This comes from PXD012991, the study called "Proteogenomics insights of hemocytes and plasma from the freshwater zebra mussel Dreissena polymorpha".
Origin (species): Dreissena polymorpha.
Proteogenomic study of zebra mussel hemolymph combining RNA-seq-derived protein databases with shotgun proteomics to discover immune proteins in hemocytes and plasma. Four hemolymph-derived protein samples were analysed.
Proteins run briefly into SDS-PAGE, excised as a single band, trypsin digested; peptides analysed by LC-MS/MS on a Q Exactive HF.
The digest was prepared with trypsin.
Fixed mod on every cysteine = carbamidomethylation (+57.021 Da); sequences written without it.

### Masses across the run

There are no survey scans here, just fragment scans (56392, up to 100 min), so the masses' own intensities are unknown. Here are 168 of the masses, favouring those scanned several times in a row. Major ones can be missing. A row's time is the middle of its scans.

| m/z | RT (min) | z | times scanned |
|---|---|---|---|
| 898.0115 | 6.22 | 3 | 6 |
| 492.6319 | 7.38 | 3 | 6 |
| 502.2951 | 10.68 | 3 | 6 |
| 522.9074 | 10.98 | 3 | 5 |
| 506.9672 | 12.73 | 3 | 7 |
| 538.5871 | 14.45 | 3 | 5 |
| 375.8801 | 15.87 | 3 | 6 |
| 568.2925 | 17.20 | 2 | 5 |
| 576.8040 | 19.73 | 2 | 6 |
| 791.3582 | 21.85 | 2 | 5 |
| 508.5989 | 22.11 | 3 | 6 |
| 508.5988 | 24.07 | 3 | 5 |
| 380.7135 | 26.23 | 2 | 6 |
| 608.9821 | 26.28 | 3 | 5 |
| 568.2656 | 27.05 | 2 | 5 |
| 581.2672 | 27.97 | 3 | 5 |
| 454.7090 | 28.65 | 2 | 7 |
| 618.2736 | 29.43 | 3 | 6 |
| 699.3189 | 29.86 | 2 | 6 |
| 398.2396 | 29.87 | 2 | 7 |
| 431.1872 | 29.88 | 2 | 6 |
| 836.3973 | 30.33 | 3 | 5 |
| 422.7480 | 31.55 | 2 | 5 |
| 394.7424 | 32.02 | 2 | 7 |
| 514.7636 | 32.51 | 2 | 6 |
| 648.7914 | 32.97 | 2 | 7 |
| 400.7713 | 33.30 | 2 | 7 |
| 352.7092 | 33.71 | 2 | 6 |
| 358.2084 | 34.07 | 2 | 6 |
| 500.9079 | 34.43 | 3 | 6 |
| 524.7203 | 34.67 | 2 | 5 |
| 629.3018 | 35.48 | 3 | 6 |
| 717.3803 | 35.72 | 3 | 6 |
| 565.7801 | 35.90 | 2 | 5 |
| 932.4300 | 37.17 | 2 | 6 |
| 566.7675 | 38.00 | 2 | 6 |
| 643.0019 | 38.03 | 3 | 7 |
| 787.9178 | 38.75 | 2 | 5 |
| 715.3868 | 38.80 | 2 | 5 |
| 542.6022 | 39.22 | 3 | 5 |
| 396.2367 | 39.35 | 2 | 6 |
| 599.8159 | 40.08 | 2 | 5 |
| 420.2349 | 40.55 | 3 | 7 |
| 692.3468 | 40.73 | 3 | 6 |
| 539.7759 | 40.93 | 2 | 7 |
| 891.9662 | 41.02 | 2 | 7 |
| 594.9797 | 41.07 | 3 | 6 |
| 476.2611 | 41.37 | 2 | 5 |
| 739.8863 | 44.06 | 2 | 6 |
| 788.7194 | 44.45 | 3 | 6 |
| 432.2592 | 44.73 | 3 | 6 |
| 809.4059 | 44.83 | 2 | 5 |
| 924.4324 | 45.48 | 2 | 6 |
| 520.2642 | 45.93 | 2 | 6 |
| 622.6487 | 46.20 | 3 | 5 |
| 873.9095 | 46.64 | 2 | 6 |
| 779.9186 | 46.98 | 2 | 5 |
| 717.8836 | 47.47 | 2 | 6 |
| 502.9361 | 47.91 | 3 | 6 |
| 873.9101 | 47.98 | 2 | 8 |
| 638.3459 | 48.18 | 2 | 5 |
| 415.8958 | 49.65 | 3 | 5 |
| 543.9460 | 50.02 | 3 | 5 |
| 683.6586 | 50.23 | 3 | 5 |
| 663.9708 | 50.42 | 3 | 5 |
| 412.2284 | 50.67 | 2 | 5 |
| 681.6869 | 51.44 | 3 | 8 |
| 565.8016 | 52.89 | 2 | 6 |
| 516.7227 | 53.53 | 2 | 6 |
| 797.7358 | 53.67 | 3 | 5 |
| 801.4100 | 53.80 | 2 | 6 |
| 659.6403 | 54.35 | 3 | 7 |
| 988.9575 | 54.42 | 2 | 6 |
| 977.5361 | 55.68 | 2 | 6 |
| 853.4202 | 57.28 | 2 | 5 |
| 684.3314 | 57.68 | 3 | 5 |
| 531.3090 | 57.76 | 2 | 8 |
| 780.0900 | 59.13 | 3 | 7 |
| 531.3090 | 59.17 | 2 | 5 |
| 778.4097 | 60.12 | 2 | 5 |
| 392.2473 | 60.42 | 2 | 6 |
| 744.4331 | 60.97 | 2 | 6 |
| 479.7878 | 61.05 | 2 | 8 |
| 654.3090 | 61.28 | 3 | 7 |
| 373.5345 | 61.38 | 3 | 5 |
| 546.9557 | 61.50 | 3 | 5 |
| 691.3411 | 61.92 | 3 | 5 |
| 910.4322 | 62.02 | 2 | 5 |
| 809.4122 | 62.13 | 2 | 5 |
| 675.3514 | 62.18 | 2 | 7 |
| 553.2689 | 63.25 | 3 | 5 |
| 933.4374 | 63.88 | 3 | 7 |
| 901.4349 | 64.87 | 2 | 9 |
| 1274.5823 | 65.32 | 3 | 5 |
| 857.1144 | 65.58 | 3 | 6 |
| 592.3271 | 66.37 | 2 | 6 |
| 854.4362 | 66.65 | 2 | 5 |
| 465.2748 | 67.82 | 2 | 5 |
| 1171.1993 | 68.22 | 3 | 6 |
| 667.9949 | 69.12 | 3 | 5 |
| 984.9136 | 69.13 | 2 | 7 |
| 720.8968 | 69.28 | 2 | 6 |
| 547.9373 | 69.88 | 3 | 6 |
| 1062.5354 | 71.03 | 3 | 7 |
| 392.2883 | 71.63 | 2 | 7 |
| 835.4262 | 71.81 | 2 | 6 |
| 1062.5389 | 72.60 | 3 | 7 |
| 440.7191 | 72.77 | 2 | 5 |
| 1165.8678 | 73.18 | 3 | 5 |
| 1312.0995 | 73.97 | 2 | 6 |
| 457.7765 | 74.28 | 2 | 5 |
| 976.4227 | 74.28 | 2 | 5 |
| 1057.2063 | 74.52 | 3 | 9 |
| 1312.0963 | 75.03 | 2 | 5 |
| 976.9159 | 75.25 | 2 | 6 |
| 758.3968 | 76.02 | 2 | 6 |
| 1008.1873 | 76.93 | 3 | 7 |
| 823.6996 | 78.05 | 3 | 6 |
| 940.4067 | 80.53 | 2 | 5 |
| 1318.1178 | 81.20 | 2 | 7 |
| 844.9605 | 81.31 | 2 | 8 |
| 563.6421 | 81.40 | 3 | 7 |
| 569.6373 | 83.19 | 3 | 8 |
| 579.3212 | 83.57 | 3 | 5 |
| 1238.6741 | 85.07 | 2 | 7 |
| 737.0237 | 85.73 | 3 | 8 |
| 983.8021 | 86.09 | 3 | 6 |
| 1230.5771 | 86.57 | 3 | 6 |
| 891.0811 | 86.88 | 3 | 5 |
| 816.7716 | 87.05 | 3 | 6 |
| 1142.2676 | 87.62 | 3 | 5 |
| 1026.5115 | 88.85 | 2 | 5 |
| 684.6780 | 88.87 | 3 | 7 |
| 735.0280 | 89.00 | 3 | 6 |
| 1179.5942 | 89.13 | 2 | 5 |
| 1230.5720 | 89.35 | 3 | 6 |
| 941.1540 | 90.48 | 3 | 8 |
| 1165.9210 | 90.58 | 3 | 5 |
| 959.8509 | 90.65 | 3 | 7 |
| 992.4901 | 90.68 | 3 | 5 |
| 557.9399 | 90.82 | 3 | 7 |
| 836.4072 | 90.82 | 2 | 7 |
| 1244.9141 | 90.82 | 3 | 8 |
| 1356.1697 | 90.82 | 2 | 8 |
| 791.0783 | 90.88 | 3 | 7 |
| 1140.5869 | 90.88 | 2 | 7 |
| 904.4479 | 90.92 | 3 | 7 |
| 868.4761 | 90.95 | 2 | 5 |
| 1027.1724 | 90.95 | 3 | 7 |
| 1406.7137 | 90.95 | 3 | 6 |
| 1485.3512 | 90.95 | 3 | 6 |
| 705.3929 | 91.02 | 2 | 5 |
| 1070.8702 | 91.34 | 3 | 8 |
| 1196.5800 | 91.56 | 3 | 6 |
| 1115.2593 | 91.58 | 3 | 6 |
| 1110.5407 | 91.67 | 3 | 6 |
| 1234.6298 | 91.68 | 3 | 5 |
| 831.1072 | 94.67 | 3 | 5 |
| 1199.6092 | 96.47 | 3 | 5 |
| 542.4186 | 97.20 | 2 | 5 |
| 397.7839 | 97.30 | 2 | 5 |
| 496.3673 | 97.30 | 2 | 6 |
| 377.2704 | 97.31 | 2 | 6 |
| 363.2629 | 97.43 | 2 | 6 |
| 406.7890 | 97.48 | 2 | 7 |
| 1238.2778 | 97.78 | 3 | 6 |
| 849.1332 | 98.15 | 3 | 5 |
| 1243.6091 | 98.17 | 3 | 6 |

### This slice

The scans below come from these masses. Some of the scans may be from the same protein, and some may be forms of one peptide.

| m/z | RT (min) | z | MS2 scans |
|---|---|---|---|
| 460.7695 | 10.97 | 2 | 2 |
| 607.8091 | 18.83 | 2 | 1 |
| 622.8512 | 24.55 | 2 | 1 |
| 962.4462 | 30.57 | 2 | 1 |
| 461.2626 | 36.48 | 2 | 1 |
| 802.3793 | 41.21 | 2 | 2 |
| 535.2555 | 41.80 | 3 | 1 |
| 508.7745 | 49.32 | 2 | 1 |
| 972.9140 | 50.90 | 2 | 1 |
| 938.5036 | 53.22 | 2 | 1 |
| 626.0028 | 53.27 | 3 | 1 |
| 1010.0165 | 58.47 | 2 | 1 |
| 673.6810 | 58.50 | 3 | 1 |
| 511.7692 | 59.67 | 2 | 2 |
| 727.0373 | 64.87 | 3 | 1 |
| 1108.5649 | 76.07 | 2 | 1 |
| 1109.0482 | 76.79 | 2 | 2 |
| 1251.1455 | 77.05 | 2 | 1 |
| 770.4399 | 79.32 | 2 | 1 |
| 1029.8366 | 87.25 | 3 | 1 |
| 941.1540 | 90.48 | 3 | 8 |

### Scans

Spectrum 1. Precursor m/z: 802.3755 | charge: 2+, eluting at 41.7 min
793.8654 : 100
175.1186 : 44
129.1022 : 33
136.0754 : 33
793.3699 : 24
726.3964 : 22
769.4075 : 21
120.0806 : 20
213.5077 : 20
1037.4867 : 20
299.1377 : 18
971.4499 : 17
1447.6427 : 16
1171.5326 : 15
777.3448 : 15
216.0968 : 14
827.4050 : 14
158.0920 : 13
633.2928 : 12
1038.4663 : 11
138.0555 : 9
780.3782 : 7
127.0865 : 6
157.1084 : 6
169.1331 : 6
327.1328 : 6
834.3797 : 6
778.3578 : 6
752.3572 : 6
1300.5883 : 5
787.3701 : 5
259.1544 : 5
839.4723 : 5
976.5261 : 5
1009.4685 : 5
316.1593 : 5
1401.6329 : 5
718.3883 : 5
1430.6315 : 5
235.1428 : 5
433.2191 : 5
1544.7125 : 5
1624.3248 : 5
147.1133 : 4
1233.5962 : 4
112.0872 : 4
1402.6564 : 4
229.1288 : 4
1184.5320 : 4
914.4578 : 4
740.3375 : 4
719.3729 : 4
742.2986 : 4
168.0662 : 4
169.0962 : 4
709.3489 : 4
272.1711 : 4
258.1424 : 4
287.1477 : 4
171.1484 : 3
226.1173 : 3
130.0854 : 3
Fragment ions:
- 112.0872: imm R-17
- 120.0806: imm F
- 136.0754: imm Y
- 157.1084: y1-18
- 158.0920: y1-17
- 175.1186: y1
- 229.1288: y2-17
- 287.1477: b2-17
- 316.1593: y3-17
- 433.2191: b3
- 633.2928: b5
- 777.3448: b7
- 793.3699: prec-18^2+
- 793.8654: prec-17^2+
- 827.4050: y7
- 971.4499: y9
- 1009.4685: a9
- 1037.4867: b9
- 1171.5326: y11
- 1184.5320: b10
- 1300.5883: y12
- 1430.6315: y13-17
- 1447.6427: y13
Peptide: RFEAEGSPYFSSAR
Estimated probability: 99%

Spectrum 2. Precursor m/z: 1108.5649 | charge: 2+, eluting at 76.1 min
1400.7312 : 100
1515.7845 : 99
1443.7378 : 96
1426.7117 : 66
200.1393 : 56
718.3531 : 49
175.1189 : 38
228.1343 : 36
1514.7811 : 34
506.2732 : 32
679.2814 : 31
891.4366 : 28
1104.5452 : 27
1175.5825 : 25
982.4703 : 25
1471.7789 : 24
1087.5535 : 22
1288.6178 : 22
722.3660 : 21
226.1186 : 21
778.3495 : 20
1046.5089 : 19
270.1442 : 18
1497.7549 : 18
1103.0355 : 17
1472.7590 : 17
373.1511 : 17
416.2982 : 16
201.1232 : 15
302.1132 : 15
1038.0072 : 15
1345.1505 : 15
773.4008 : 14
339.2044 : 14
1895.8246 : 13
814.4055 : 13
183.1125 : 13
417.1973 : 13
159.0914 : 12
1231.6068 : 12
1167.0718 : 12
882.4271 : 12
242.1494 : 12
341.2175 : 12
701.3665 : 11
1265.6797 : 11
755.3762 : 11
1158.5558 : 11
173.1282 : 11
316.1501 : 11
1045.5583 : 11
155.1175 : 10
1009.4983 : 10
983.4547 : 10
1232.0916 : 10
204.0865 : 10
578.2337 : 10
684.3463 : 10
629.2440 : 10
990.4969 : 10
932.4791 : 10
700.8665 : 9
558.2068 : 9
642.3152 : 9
Fragment ions:
- 159.0914: imm W
- 173.1282: a2
- 175.1189: y1
- 183.1125: b2-18
- 201.1232: b2
- 270.1442: b3-18
- 316.1501: internal-SID
- 373.1511: internal-DWA
- 417.1973: internal-TSID
- 578.2337: y5
- 679.2814: y6
- 722.3660: y13^2+
- 755.3762: b7-18
- 778.3495: y7
- 891.4366: y8
- 990.4969: y9
- 1104.5452: y10
- 1158.5558: y11-17
- 1175.5825: y11
- 1426.7117: y13-17
- 1443.7378: y13
- 1497.7549: y14-17
- 1514.7811: y14
Peptide: VTSIDWAPK(carb)ANVLVTCGADR
Estimated probability: 90%

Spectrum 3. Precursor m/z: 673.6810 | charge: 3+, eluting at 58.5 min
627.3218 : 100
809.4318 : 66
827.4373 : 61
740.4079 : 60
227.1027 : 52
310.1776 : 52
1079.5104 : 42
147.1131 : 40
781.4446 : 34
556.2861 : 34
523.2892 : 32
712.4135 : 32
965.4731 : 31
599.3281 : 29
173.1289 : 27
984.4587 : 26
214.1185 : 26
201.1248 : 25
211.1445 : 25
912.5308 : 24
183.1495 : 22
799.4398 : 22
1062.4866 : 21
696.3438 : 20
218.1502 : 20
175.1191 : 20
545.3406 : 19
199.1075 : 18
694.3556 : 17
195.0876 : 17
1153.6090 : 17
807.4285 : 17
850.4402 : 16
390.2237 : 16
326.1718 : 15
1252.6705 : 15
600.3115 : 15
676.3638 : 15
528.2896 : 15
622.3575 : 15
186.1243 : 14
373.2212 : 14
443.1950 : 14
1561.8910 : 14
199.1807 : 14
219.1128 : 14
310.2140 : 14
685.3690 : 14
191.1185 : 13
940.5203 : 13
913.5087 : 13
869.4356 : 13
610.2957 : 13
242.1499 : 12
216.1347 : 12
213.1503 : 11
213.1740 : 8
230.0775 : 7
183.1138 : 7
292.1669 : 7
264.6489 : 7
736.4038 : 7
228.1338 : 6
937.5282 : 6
Fragment ions:
- 147.1131: y1
- 173.1289: internal-LS-28
- 183.1138: internal-LS-18
- 186.1243: internal-NV-28
- 201.1248: internal-LS
- 214.1185: internal-NV
- 228.1338: internal-LN
- 230.0775: internal-ND
- 242.1499: internal-GLA
- 292.1669: y2-18
- 310.1776: y2
- 443.1950: b4
- 523.2892: y4
- 528.2896: a5
- 556.2861: b5
- 599.3281: a6
- 610.2957: b6-17
- 622.3575: y5
- 627.3218: b6
- 712.4135: a7
- 736.4038: y6
- 740.4079: b7
- 799.4398: a8
- 809.4318: b8-18
- 827.4373: b8
- 850.4402: y7
- 912.5308: a9
- 940.5203: b9
- 965.4731: y8
- 1062.4866: y9-17
- 1079.5104: y9
Peptide: DRNGLALSLNDNNVNVYK
Estimated probability: 99%

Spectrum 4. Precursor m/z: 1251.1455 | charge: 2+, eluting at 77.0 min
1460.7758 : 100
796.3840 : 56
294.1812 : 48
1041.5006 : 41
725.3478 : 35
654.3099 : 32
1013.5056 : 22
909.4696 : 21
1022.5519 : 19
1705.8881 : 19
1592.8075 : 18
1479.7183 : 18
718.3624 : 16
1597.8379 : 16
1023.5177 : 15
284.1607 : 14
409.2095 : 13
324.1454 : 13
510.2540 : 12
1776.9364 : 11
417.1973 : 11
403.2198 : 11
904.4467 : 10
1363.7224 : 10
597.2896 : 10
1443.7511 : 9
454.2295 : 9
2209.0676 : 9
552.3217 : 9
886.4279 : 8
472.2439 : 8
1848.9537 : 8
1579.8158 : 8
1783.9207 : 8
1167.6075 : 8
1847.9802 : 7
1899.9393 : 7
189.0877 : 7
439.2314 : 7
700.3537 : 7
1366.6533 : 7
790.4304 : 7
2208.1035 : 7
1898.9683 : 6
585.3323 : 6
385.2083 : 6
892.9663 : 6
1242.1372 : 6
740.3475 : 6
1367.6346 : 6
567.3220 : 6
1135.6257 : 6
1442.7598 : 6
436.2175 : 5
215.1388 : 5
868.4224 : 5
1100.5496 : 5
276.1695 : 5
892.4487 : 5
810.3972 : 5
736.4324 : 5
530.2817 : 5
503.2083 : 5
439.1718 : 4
Fragment ions:
- 189.0877: b2
- 215.1388: internal-TI
- 276.1695: y2-18
- 284.1607: b3-18
- 294.1812: y2
- 324.1454: internal-WH
- 385.2083: b4-18
- 403.2198: b4
- 409.2095: y3
- 417.1973: internal-TSLD
- 439.1718: internal-DWH
- 439.2314: internal-PNNI
- 472.2439: b5-18
- 510.2540: y4
- 585.3323: b6-18
- 597.2896: y5
- 654.3099: y6
- 700.3537: b7-18
- 718.3624: b7
- 725.3478: y7
- 796.3840: y8
- 886.4279: b8-18
- 892.4487: y16^2+
- 904.4467: b8
- 909.4696: y9
- 1013.5056: a9
- 1022.5519: y10
- 1041.5006: b9
- 1100.5496: y20^2+
- 1135.6257: y11
- 1242.1372: prec-18^2+
- 1363.7224: y13
- 1366.6533: b12
- 1442.7598: y14-18
- 1443.7511: y14-17
- 1460.7758: y14
- 1479.7183: b13
- 1579.8158: y15-18
- 1592.8075: b14
- 1597.8379: y15
- 1705.8881: b15
- 1776.9364: b16
- 1783.9207: y16
- 1847.9802: b17
- 1898.9683: y17
- 2208.1035: b21
Peptide: STITSLDWHPNNILIAAGSTDFK
Estimated probability: 90%

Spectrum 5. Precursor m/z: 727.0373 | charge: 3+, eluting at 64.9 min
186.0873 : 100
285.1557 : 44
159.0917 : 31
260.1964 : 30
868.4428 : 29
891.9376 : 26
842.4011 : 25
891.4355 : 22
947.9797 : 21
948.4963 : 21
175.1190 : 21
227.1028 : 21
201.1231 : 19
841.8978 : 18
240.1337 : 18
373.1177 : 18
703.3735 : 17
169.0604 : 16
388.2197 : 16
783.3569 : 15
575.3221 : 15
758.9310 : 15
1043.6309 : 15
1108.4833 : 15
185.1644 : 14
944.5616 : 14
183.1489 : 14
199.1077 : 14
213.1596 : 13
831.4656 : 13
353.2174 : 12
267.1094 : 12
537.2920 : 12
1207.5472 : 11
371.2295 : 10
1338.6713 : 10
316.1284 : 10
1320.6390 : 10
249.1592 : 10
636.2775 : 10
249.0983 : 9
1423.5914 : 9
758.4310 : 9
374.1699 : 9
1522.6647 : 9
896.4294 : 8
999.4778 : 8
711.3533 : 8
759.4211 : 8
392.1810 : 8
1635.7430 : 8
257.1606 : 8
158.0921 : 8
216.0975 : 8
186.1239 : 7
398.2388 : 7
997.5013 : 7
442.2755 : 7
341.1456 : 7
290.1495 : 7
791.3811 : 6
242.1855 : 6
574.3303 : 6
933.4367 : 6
Fragment ions:
- 158.0921: a2
- 159.0917: imm W
- 169.0604: b2-17
- 186.0873: b2
- 242.1855: y2-18
- 257.1606: a3
- 260.1964: y2
- 285.1557: b3
- 371.2295: y3-18
- 398.2388: b4
- 575.3221: y4
- 711.3533: y12^2+
- 791.3811: y13^2+
- 841.8978: y14^2+
- 842.4011: y14^2+ isotope
- 868.4428: b9-18
- 891.4355: y15^2+
- 891.9376: y15^2+ isotope
- 947.9797: y16^2+
- 997.5013: y17^2+
Peptide: ANVLVTCGADRNAYVWELK
Estimated probability: 90%

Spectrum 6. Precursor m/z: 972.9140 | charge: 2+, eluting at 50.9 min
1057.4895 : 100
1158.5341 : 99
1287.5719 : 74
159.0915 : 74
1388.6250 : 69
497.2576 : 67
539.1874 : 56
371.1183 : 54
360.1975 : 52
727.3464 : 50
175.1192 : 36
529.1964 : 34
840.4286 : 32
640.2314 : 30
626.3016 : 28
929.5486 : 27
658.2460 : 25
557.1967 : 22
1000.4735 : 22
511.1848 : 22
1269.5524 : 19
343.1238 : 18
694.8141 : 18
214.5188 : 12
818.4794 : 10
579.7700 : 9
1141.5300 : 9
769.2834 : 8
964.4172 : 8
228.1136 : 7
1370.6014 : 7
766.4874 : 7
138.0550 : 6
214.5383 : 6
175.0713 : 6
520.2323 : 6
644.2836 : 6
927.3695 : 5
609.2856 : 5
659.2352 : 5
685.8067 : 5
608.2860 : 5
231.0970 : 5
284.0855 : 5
Fragment ions:
- 159.0915: imm W
- 175.1192: y1
- 231.0970: internal-TE
- 284.0855: b3
- 343.1238: a4
- 360.1975: y3
- 371.1183: b4
- 497.2576: y4
- 520.2323: y9-18^2+
- 539.1874: b5-18
- 557.1967: b5
- 579.7700: y10^2+
- 608.2860: y5-18
- 626.3016: y5
- 640.2314: b6-18
- 644.2836: y11^2+
- 658.2460: b6
- 685.8067: y12-18^2+
- 694.8141: y12^2+
- 727.3464: y6
- 769.2834: b7-18
- 840.4286: y7
- 1000.4735: y8
- 1057.4895: y9
- 1158.5341: y10
- 1269.5524: y11-18
- 1287.5719: y11
- 1370.6014: y12-18
- 1388.6250: y12
Peptide: (pyro)-QGDSWTETGCLTEHGQR
Estimated probability: 99%

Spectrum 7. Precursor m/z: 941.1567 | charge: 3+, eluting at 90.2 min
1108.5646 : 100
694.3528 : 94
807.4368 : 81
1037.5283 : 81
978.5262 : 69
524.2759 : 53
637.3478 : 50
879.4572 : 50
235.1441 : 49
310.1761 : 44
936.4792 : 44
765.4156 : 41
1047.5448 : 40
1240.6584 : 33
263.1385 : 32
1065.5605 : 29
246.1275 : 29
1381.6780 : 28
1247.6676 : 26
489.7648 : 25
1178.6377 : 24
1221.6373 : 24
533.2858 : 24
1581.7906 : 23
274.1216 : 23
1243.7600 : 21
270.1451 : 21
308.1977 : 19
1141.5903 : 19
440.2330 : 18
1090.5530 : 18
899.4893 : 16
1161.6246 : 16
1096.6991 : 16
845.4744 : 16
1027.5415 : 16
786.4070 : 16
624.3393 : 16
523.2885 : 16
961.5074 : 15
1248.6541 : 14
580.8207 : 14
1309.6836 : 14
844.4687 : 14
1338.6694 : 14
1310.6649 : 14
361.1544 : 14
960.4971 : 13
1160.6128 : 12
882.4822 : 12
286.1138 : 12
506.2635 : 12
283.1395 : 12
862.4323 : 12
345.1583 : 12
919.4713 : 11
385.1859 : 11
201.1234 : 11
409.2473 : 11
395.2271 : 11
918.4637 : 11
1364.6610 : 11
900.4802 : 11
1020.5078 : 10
Fragment ions: no ion series assigned
Peptide: unassigned

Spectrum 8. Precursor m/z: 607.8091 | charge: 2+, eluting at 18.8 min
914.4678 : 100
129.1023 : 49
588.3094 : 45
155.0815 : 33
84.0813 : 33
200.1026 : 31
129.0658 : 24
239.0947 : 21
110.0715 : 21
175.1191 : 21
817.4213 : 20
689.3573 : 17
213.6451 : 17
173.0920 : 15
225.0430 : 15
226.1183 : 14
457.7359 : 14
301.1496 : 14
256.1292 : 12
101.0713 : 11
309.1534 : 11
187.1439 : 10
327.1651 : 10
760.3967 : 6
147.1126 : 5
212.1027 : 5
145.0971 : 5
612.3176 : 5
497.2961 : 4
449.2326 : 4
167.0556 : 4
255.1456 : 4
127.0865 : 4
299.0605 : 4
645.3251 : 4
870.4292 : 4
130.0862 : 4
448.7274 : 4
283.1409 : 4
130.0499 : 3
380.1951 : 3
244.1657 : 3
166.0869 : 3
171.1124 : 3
Fragment ions:
- 101.0713: a2
- 127.0865: internal-PG-28
- 129.0658: b2
- 145.0971: internal-AT-28
- 155.0815: internal-PG
- 173.0920: internal-AT
- 175.1191: y1
- 200.1026: b3
- 226.1183: internal-PGA
- 256.1292: internal-TPG
- 283.1409: b4-18
- 301.1496: b4
- 327.1651: internal-ATPG
- 380.1951: b5-18
- 457.7359: y10^2+
- 588.3094: y6
- 689.3573: y7
- 760.3967: y8
- 817.4213: y9
- 914.4678: y10
Peptide: GAATPGATPGASTR
Estimated probability: 99%

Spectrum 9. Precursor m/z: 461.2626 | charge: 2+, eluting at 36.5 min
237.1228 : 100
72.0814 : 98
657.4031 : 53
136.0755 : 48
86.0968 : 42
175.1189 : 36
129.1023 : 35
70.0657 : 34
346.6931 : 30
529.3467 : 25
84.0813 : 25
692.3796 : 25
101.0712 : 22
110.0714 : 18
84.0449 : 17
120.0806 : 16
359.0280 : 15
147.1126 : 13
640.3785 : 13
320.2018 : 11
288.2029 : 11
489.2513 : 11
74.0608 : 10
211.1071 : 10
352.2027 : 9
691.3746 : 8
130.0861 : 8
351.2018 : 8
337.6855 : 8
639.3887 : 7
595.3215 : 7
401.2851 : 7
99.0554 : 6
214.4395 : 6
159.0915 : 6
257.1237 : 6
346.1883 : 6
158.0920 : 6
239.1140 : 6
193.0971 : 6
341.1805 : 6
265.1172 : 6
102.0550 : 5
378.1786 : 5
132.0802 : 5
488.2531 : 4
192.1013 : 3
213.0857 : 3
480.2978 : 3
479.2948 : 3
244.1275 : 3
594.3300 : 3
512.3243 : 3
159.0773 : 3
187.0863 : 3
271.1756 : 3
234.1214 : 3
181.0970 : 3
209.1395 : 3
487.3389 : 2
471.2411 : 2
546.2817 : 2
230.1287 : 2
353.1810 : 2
Fragment ions:
- 74.0608: a1
- 84.0449: imm Q-17
- 86.0968: imm L/I
- 101.0712: imm Q
- 136.0755: imm Y
- 158.0920: y1-17
- 175.1189: y1
- 237.1228: a2
- 265.1172: b2
- 271.1756: y2-17
- 288.2029: y2
- 401.2851: y3
- 512.3243: y4-17
- 529.3467: y4
- 640.3785: y5-17
- 657.4031: y5
Peptide: TYQQILR
Estimated probability: 99%

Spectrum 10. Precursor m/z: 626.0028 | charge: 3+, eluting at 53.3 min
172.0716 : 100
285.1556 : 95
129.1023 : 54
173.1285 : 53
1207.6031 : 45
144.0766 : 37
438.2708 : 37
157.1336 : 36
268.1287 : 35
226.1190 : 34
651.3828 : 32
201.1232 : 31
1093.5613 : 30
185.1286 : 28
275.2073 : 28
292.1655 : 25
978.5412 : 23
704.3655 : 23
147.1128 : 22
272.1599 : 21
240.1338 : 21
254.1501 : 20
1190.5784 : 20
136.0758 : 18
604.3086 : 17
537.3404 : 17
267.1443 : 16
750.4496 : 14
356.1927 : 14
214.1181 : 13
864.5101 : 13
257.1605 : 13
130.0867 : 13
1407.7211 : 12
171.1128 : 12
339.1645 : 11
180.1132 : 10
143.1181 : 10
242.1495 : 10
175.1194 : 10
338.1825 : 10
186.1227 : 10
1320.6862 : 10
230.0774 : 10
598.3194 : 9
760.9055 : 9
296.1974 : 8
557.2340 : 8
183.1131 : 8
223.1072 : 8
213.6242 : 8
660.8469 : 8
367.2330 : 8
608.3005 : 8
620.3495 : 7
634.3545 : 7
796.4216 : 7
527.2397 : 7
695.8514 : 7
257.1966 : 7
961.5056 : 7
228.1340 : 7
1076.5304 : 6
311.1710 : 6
Fragment ions:
- 129.1023: y1-18
- 130.0867: y1-17
- 136.0758: imm Y
- 143.1181: internal-GL-28
- 144.0766: a2
- 147.1128: y1
- 157.1336: internal-LA-28
- 171.1128: internal-GL
- 172.0716: b2
- 173.1285: internal-LS-28
- 183.1131: internal-LS-18
- 185.1286: internal-LA
- 186.1227: internal-NV-28
- 201.1232: internal-LS
- 214.1181: internal-NV
- 228.1340: internal-LN
- 230.0774: internal-ND
- 242.1495: internal-GLA
- 254.1501: internal-ALS-18
- 257.1605: a3
- 257.1966: y2-18
- 267.1443: b3-18
- 268.1287: b3-17
- 272.1599: internal-ALS
- 275.2073: y2
- 285.1556: b3
- 292.1655: internal-YK
- 338.1825: b4-18
- 339.1645: b4-17
- 356.1927: b4
- 438.2708: y3
- 537.3404: y4
- 604.3086: y10^2+
- 634.3545: y5-17
- 651.3828: y5
- 660.8469: y11^2+
- 695.8514: y12-17^2+
- 704.3655: y12^2+
- 750.4496: y6
- 760.9055: y13^2+
- 796.4216: y14^2+
- 961.5056: y8-17
- 978.5412: y8
- 1076.5304: y9-17
- 1093.5613: y9
- 1190.5784: y10-17
- 1207.6031: y10
- 1320.6862: y11
- 1407.7211: y12
Peptide: NGLALSLNDNNVNVYKK
Estimated probability: 99%

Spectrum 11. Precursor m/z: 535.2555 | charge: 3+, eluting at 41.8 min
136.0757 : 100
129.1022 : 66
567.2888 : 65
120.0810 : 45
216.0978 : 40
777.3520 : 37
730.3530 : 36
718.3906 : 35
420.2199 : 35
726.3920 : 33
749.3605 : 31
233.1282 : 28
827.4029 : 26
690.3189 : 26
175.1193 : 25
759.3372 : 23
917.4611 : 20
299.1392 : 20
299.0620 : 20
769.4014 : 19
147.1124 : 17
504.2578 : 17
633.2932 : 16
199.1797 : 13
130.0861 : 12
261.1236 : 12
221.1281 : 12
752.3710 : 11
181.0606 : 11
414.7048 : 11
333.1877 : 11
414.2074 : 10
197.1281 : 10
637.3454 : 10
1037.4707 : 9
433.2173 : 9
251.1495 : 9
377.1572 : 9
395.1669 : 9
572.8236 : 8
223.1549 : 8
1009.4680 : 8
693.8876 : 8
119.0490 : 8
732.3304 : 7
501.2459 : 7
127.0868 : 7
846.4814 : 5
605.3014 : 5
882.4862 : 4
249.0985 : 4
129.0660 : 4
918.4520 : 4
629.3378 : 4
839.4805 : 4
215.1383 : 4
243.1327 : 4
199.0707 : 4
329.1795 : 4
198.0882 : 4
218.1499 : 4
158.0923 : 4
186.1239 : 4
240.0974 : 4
The same neutral mass as scan 1, in a different charge state and at about the same time. The peaks in common include that scan's b3, b5, b7, b9, y1 and y7.
Fragment ions:
- 120.0810: imm F
- 136.0757: imm Y
- 158.0923: y1-17
- 175.1193: y1
- 233.1282: internal-PY-28
- 261.1236: internal-PY
- 333.1877: y3
- 414.2074: y7^2+
- 420.2199: y4
- 433.2173: b3
- 504.2578: b4
- 567.2888: y5
- 605.3014: a5
- 633.2932: b5
- 690.3189: b6
- 730.3530: y6
- 749.3605: a7
- 759.3372: b7-18
- 777.3520: b7
- 827.4029: y7
- 1009.4680: a9
- 1037.4707: b9
Peptide: RFEAEGSPYFSSAR
Estimated probability: 99%

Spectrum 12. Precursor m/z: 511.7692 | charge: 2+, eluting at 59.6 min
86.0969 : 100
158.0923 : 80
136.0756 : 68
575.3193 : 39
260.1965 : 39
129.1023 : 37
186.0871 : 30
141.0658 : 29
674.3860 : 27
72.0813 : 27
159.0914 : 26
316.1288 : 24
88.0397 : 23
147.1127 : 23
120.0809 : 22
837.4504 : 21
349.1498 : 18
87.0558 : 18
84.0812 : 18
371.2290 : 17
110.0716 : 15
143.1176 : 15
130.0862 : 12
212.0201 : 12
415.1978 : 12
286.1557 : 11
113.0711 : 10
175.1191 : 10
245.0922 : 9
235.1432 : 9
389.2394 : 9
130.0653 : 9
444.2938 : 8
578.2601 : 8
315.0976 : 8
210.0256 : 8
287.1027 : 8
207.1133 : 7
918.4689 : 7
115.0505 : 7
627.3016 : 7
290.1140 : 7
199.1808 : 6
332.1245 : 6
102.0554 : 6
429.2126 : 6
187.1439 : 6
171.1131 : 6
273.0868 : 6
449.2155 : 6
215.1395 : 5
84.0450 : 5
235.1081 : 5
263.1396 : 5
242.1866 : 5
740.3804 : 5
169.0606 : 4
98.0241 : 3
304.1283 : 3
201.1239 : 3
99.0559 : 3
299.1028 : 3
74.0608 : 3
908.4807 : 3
Fragment ions:
- 72.0813: imm V
- 84.0450: imm E-18
- 84.0812: imm K-17
- 86.0969: imm L/I
- 87.0558: a1
- 102.0554: imm E
- 129.1023: y1-18
- 130.0862: y1-17
- 136.0756: imm Y
- 147.1127: y1
- 158.0923: a2
- 159.0914: imm W
- 169.0606: b2-17
- 186.0871: b2
- 207.1133: internal-AY-28
- 235.1081: internal-AY
- 235.1432: internal-YV-28
- 242.1866: y2-18
- 260.1965: y2
- 263.1396: internal-YV
- 286.1557: internal-VW
- 316.1288: internal-WE
- 332.1245: b3-17
- 349.1498: b3
- 371.2290: y3-18
- 389.2394: y3
- 415.1978: internal-VWE
- 429.2126: internal-WEL
- 449.2155: internal-YVW
- 575.3193: y4
- 578.2601: internal-YVWE
- 674.3860: y5
- 837.4504: y6
- 908.4807: y7
Peptide: NAYVWELK
Estimated probability: 99%

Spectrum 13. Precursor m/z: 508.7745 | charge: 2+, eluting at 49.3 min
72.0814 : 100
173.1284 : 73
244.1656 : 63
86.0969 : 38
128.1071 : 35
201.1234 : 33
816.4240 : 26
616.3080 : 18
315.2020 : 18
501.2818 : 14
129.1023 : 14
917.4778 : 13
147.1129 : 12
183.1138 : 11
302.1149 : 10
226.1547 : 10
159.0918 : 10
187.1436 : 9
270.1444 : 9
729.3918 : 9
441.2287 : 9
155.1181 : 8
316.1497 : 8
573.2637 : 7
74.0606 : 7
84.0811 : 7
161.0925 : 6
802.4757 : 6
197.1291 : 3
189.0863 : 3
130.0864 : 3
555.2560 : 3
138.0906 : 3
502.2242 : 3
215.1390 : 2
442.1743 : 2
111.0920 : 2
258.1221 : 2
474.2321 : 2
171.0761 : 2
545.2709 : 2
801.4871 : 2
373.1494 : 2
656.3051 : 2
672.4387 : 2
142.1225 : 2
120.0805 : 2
Fragment ions:
- 72.0814: imm V
- 74.0606: imm T
- 84.0811: imm K-17
- 86.0969: imm L/I
- 129.1023: y1-18
- 130.0864: y1-17
- 147.1129: y1
- 159.0918: imm W
- 161.0925: internal-TS-28
- 171.0761: internal-TS-18
- 173.1284: a2
- 183.1138: b2-18
- 189.0863: internal-TS
- 201.1234: b2
- 226.1547: y2-18
- 244.1656: y2
- 258.1221: internal-WA
- 270.1444: b3-18
- 302.1149: internal-DW
- 315.2020: y3
- 316.1497: internal-SID
- 373.1494: internal-DWA
- 501.2818: y4
- 616.3080: y5
- 729.3918: y6
- 816.4240: y7
- 917.4778: y8
Peptide: VTSIDWAPK
Estimated probability: 99%

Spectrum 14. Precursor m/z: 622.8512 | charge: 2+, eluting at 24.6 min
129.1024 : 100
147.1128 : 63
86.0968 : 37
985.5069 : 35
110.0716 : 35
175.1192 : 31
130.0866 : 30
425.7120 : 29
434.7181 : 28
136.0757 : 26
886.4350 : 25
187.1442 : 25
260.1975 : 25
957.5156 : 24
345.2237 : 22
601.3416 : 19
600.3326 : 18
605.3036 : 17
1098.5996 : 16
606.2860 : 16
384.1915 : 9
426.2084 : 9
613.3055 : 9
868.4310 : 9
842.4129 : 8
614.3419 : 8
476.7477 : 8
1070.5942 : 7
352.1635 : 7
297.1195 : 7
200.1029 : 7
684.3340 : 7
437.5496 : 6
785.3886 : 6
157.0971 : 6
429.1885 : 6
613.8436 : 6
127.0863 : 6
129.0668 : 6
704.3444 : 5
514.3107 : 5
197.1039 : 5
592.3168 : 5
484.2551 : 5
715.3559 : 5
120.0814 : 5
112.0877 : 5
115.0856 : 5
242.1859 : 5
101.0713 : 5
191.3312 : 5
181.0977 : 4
Fragment ions:
- 86.0968: imm L/I
- 101.0713: internal-GA-28
- 112.0877: imm R-17
- 129.0668: internal-GA
- 129.1024: y1-18
- 130.0866: y1-17
- 147.1128: y1
- 197.1039: b2-17
- 200.1029: internal-GAA
- 242.1859: y2-18
- 260.1975: y2
- 384.1915: b9-18^2+
- 434.7181: b10-18^2+
- 484.2551: b6
- 613.3055: b7
- 613.8436: prec-18^2+
- 614.3419: prec-17^2+
- 684.3340: b8
- 785.3886: b9
- 868.4310: b10-18
- 886.4350: b10
- 957.5156: a11
- 985.5069: b11
- 1070.5942: y12-18
- 1098.5996: b12
Peptide: RGAAGAEATTVLK
Estimated probability: 99%

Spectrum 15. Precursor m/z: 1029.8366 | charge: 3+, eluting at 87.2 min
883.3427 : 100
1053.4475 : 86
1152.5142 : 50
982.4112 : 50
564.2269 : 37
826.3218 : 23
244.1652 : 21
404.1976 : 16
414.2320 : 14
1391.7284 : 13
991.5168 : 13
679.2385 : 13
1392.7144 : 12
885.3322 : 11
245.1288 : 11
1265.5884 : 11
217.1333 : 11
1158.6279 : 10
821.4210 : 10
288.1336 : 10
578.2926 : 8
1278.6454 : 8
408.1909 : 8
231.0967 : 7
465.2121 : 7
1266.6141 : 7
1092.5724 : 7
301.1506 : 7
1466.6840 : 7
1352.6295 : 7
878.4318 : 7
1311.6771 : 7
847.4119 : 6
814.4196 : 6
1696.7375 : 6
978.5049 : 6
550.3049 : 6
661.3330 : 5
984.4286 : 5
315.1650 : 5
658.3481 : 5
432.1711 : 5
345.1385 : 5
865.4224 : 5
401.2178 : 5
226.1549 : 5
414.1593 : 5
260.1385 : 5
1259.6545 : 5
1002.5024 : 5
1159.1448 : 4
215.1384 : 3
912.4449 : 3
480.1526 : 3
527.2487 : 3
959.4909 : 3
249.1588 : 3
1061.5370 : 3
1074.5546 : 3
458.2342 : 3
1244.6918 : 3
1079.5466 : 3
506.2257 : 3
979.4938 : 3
Fragment ions:
- 215.1384: internal-IT
- 217.1333: internal-PF-28
- 226.1549: y2-18
- 231.0967: internal-TE
- 244.1652: y2
- 245.1288: internal-PF
- 260.1385: internal-TW-28
- 288.1336: internal-TW
- 301.1506: b3
- 315.1650: internal-NSL
- 345.1385: internal-TEN
- 401.2178: internal-ITW
- 404.1976: y3
- 408.1909: internal-PFY
- 414.2320: b4
- 432.1711: internal-TENS
- 465.2121: internal-PFYG
- 480.1526: internal-GFDC
- 564.2269: y4
- 578.2926: internal-PFYGI
- 658.3481: b6
- 821.4210: b7
- 826.3218: y6
- 878.4318: b8
- 883.3427: y7
- 959.4909: b17-18^2+
- 982.4112: y8
- 991.5168: b9
- 1053.4475: y9
- 1074.5546: b10-18
- 1092.5724: b10
- 1152.5142: y10
- 1265.5884: y11
- 1278.6454: b11
- 1352.6295: y12
- 1391.7284: b12
- 1466.6840: y13
- 1696.7375: y15
Peptide: GKDLPFYGITWITENSLVAVGFDCCPK
Estimated probability: 99%

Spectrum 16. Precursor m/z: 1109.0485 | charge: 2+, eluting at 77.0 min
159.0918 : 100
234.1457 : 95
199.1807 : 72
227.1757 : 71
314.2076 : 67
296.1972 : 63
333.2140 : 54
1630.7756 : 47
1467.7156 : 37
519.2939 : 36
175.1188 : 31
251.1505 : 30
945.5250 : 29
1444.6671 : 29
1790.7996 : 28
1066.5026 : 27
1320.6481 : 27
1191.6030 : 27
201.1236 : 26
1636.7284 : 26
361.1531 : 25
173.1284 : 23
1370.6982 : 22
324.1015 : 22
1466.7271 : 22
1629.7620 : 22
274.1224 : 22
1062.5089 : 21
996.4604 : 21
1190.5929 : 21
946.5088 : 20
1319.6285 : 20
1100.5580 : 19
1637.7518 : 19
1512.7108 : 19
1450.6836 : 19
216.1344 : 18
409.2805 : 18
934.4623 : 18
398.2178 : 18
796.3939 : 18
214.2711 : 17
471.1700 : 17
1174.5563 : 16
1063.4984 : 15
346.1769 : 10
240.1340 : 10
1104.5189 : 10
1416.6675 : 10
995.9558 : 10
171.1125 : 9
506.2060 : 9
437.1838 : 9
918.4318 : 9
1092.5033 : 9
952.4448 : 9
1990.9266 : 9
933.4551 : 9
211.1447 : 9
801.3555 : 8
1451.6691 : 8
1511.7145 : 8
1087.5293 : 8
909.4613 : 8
Fragment ions:
- 159.0918: imm W
- 173.1284: internal-IS-28
- 199.1807: a2
- 201.1236: internal-IS
- 216.1344: y2-18
- 227.1757: b2
- 234.1457: y2
- 274.1224: internal-IC
- 296.1972: b3-18
- 314.2076: b3
- 324.1015: internal-CY
- 333.2140: y3
- 361.1531: internal-SIC
- 409.2805: b4-18
- 437.1838: internal-ICY
- 471.1700: internal-CYF
- 519.2939: y4
- 933.4551: y7
- 934.4623: y7 isotope
- 1062.5089: y8
- 1190.5929: y9
- 1191.6030: y9 isotope
- 1319.6285: y10
- 1466.7271: y11
- 1511.7145: b12
- 1512.7108: b12 isotope
- 1629.7620: y12
- 1630.7756: y12 isotope
Peptide: LISICYFEKENNWWVSK with an M+1 precursor
Estimated probability: 98%

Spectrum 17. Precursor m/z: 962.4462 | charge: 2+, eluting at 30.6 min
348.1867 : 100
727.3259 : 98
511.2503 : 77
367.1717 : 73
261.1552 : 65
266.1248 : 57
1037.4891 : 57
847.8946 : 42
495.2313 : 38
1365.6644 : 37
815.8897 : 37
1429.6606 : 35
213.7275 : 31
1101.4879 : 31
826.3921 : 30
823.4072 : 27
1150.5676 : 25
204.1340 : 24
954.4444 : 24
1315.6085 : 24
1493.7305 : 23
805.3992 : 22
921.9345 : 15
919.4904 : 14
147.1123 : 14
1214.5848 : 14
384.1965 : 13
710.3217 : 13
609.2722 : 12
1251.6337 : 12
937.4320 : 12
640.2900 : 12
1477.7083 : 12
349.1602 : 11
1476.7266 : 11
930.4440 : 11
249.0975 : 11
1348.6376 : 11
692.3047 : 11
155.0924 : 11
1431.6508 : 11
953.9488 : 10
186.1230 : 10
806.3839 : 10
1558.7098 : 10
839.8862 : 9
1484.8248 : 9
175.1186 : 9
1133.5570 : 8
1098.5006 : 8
Fragment ions:
- 147.1123: y1
- 186.1230: y2-18
- 204.1340: y2
- 261.1552: y3
- 266.1248: internal-QH
- 348.1867: y4
- 349.1602: b3-18
- 367.1717: b3
- 495.2313: b4
- 511.2503: y5
- 609.2722: b5
- 640.2900: y6
- 692.3047: b6-18
- 710.3217: b6
- 727.3259: y7
- 805.3992: b7-18
- 806.3839: b7-17
- 815.8897: y15-64^2+
- 823.4072: b7
- 826.3921: y8
- 847.8946: y15^2+
- 930.4440: prec-64^2+
- 937.4320: y9-17
- 954.4444: y9
- 1037.4891: y10-64
- 1098.5006: b9
- 1101.4879: y10
- 1150.5676: y11-64
- 1315.6085: y12
- 1365.6644: y13-64
- 1429.6606: y13
- 1493.7305: y14-64
- 1558.7098: b13-18
Peptide: TQHQNTIM(ox)QVSEYSGGK
Estimated probability: 99%

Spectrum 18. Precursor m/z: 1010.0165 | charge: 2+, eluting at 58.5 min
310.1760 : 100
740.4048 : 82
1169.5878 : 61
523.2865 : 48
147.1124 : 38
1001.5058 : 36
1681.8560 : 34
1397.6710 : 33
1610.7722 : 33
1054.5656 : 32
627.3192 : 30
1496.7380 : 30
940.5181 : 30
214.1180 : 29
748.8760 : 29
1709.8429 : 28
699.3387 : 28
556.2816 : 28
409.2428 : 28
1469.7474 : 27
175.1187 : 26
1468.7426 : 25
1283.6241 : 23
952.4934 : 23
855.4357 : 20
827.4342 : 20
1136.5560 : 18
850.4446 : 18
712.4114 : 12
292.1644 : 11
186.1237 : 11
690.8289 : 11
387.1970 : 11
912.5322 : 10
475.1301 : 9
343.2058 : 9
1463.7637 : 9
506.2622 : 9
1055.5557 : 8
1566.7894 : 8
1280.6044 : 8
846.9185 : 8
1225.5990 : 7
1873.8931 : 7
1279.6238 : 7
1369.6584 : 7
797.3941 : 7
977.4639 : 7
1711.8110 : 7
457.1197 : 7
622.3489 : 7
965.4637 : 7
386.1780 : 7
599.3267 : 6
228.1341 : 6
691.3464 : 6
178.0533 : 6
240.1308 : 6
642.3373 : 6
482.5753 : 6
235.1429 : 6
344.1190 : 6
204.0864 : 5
The same neutral mass as scan 3, in a different charge state and at about the same time. Recurring here: that scan's b8, b9, y1, y2, y4, y5, y7 and y8.
Fragment ions:
- 147.1124: y1
- 186.1237: internal-NV-28
- 214.1180: internal-NV
- 228.1341: internal-LN
- 292.1644: y2-18
- 310.1760: y2
- 344.1190: internal-NDN
- 386.1780: b3
- 409.2428: y3
- 506.2622: y4-17
- 523.2865: y4
- 556.2816: b5
- 599.3267: a6
- 622.3489: y5
- 627.3192: b6
- 690.8289: b13-17^2+
- 699.3387: b13^2+
- 712.4114: a7
- 740.4048: b7
- 748.8760: b14^2+
- 797.3941: b15-17^2+
- 827.4342: b8
- 846.9185: b16-17^2+
- 850.4446: y7
- 855.4357: b16^2+
- 940.5181: b9
- 952.4934: y17^2+
- 965.4637: y8
- 1001.5058: prec-17^2+
- 1054.5656: b10
- 1169.5878: b11
- 1279.6238: y11
- 1283.6241: b12
- 1397.6710: b13
- 1463.7637: y13
- 1468.7426: a14
- 1469.7474: a14 isotope
- 1496.7380: b14
- 1610.7722: b15
- 1681.8560: a16
- 1709.8429: b16
Peptide: DRNGLALSLNDNNVNVYK
Estimated probability: 99%

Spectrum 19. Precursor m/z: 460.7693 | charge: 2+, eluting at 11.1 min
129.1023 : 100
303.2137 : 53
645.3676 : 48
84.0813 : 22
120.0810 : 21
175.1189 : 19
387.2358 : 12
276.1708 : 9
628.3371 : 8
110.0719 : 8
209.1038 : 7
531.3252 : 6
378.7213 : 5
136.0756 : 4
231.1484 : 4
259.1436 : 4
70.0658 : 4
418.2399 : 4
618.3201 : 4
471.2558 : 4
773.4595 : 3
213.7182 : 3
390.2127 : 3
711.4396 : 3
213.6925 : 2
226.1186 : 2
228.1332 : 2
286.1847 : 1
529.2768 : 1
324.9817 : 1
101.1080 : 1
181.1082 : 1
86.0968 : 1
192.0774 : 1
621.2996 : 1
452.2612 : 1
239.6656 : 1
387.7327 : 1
Fragment ions:
- 84.0813: imm K-17
- 86.0968: imm L/I
- 101.1080: imm K
- 120.0810: imm F
- 175.1189: y1
- 228.1332: internal-NL
- 259.1436: b2-17
- 276.1708: b2
- 286.1847: y2-17
- 303.2137: y2
- 378.7213: y6-17^2+
- 387.2358: y6^2+
- 390.2127: b3
- 418.2399: y3
- 452.2612: prec-17^2+
- 471.2558: internal-KNLD
- 531.3252: y4
- 618.3201: b5
- 628.3371: y5-17
- 645.3676: y5
- 773.4595: y6
Peptide: FKNLDKR
Estimated probability: 99%

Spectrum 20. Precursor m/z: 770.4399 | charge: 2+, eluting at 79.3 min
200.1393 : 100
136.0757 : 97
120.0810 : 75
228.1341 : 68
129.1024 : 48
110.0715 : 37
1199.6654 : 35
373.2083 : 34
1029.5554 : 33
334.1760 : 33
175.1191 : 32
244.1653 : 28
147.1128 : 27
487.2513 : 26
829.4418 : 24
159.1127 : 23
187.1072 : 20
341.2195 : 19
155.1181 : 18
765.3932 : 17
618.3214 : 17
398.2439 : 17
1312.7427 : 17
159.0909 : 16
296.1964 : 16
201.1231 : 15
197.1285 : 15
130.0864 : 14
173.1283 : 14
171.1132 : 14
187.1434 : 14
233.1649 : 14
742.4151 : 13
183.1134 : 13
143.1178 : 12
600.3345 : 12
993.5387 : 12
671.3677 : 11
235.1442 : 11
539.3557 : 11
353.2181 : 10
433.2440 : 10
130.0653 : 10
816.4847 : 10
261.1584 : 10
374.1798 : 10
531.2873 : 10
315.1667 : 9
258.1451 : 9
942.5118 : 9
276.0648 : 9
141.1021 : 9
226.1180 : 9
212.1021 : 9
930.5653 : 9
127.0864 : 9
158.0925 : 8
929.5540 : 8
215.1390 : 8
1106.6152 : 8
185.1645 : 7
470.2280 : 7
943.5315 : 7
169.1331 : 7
Fragment ions:
- 129.1024: y1-18
- 130.0864: y1-17
- 147.1128: y1
- 200.1393: a2
- 228.1341: b2
- 258.1451: y2-18
- 341.2195: b3
- 373.2083: y3
- 398.2439: b4
- 470.2280: y4-17
- 487.2513: y4
- 600.3345: y5
- 671.3677: y6
- 742.4151: y7
- 829.4418: y8
- 1029.5554: y10
- 1199.6654: y12
- 1312.7427: y13
Peptide: NILGLSLSAALNPEK
Estimated probability: 99%

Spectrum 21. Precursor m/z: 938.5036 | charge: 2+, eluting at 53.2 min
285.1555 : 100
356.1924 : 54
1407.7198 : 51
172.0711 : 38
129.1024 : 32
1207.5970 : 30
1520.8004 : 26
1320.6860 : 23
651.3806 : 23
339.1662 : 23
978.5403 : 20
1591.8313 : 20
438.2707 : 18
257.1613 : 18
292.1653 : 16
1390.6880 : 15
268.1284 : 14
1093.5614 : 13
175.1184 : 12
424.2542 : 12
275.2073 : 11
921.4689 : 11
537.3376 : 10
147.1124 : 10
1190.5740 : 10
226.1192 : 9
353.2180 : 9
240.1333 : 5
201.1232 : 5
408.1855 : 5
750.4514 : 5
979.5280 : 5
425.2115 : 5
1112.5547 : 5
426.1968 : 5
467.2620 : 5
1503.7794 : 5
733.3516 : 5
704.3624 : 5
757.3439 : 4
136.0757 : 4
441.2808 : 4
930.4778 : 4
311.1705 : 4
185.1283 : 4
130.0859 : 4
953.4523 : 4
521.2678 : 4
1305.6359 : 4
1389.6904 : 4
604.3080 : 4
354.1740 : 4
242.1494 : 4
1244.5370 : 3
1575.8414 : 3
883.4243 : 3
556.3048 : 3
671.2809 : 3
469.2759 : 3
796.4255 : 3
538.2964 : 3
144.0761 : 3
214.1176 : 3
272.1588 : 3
The same neutral mass as scan 10, in a different charge state and at about the same time. Shared peaks include that scan's y8, y9, y10, y10^2+, y11, y12, y12^2+ and y14^2+.
Fragment ions:
- 129.1024: y1-18
- 130.0859: y1-17
- 136.0757: imm Y
- 144.0761: a2
- 147.1124: y1
- 172.0711: b2
- 185.1283: internal-LA
- 201.1232: internal-LS
- 214.1176: internal-NV
- 242.1494: internal-GLA
- 257.1613: a3
- 268.1284: b3-17
- 272.1588: internal-ALS
- 275.2073: y2
- 285.1555: b3
- 292.1653: internal-YK
- 339.1662: b4-17
- 356.1924: b4
- 438.2707: y3
- 441.2808: a5
- 469.2759: b5
- 537.3376: y4
- 538.2964: b6-18
- 556.3048: b6
- 604.3080: y10^2+
- 651.3806: y5
- 704.3624: y12^2+
- 750.4514: y6
- 796.4255: y14^2+
- 978.5403: y8
- 1093.5614: y9
- 1190.5740: y10-17
- 1207.5970: y10
- 1320.6860: y11
- 1390.6880: y12-17
- 1407.7198: y12
- 1503.7794: y13-17
- 1520.8004: y13
- 1591.8313: y14
Peptide: NGLALSLNDNNVNVYKK
Estimated probability: 99%

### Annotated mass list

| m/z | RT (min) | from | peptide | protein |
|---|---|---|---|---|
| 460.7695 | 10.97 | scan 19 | FKNLDKR | Actin-related protein 2/3 complex subunit (A0A9D4RBN6) |
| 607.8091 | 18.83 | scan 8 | GAATPGATPGASTR | TOG domain-containing protein (A0A9D4HG22) |
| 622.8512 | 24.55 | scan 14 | RGAAGAEATTVLK | Actin-related protein 2/3 complex subunit (A0A9D4RBN6) |
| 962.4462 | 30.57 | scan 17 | TQHQNTIM(ox)QVSEYSGGK | Actin-related protein 2/3 complex subunit (A0A9D4RBN6) |
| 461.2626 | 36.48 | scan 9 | TYQQILR | TOG domain-containing protein (A0A9D4HG22) |
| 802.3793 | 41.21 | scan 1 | RFEAEGSPYFSSAR | methylcrotonoyl-CoA carboxylase (A0A9D4QTR7) |
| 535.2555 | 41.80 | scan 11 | RFEAEGSPYFSSAR | methylcrotonoyl-CoA carboxylase (A0A9D4QTR7) |
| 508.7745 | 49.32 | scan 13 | VTSIDWAPK | Actin-related protein 2/3 complex subunit (A0A9D4RBN6) |
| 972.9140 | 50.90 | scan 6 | (pyro)-QGDSWTETGCLTEHGQR | Actin-related protein 2/3 complex subunit (A0A9D4RBN6) |
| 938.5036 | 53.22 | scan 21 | NGLALSLNDNNVNVYKK | Actin-related protein 2/3 complex subunit (A0A9D4RBN6) |
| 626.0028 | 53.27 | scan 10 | NGLALSLNDNNVNVYKK | Actin-related protein 2/3 complex subunit (A0A9D4RBN6) |
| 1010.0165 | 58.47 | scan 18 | DRNGLALSLNDNNVNVYK | Actin-related protein 2/3 complex subunit (A0A9D4RBN6) |
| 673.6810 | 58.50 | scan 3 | DRNGLALSLNDNNVNVYK | Actin-related protein 2/3 complex subunit (A0A9D4RBN6) |
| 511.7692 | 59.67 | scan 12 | NAYVWELK | Actin-related protein 2/3 complex subunit (A0A9D4RBN6) |
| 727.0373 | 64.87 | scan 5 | ANVLVTCGADRNAYVWELK | Actin-related protein 2/3 complex subunit (A0A9D4RBN6) |
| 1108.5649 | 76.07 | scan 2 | VTSIDWAPK(carb)ANVLVTCGADR | Actin-related protein 2/3 complex subunit (A0A9D4RBN6) |
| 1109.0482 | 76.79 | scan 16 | LISICYFEKENNWWVSK with an M+1 precursor | Actin-related protein 2/3 complex subunit (A0A9D4RBN6) |
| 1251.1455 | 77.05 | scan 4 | STITSLDWHPNNILIAAGSTDFK | Actin-related protein 2/3 complex subunit (A0A9D4RBN6) |
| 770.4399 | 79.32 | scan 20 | NILGLSLSAALNPEK | methylcrotonoyl-CoA carboxylase (A0A9D4QTR7) |
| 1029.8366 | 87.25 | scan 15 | GKDLPFYGITWITENSLVAVGFDCCPK | Actin-related protein 2/3 complex subunit (A0A9D4RBN6) |
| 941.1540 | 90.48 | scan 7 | unknown | - |

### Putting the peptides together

- Scans 1, 11 and 20: 2 peptides of methylcrotonoyl-CoA carboxylase (DPMN_115868, A0A9D4QTR7). These scans cover residues 500-513 and 527-541 of its 551 residues.
- Scans 2, 3, 4, 5, 6, 10, 12, 13, 14, 15, 16, 17, 18, 19 and 21: 13 peptides of Actin-related protein 2/3 complex subunit (DPMN_024500, A0A9D4RBN6). These scans cover residues 20-83, 120-136, 144-166, 244-270 and 303-338 of its 371 residues.
- Scans 8 and 9: 2 peptides of TOG domain-containing protein (DPMN_058383, A0A9D4HG22). These scans cover residues 212-218 and 300-313 of its 1406 residues.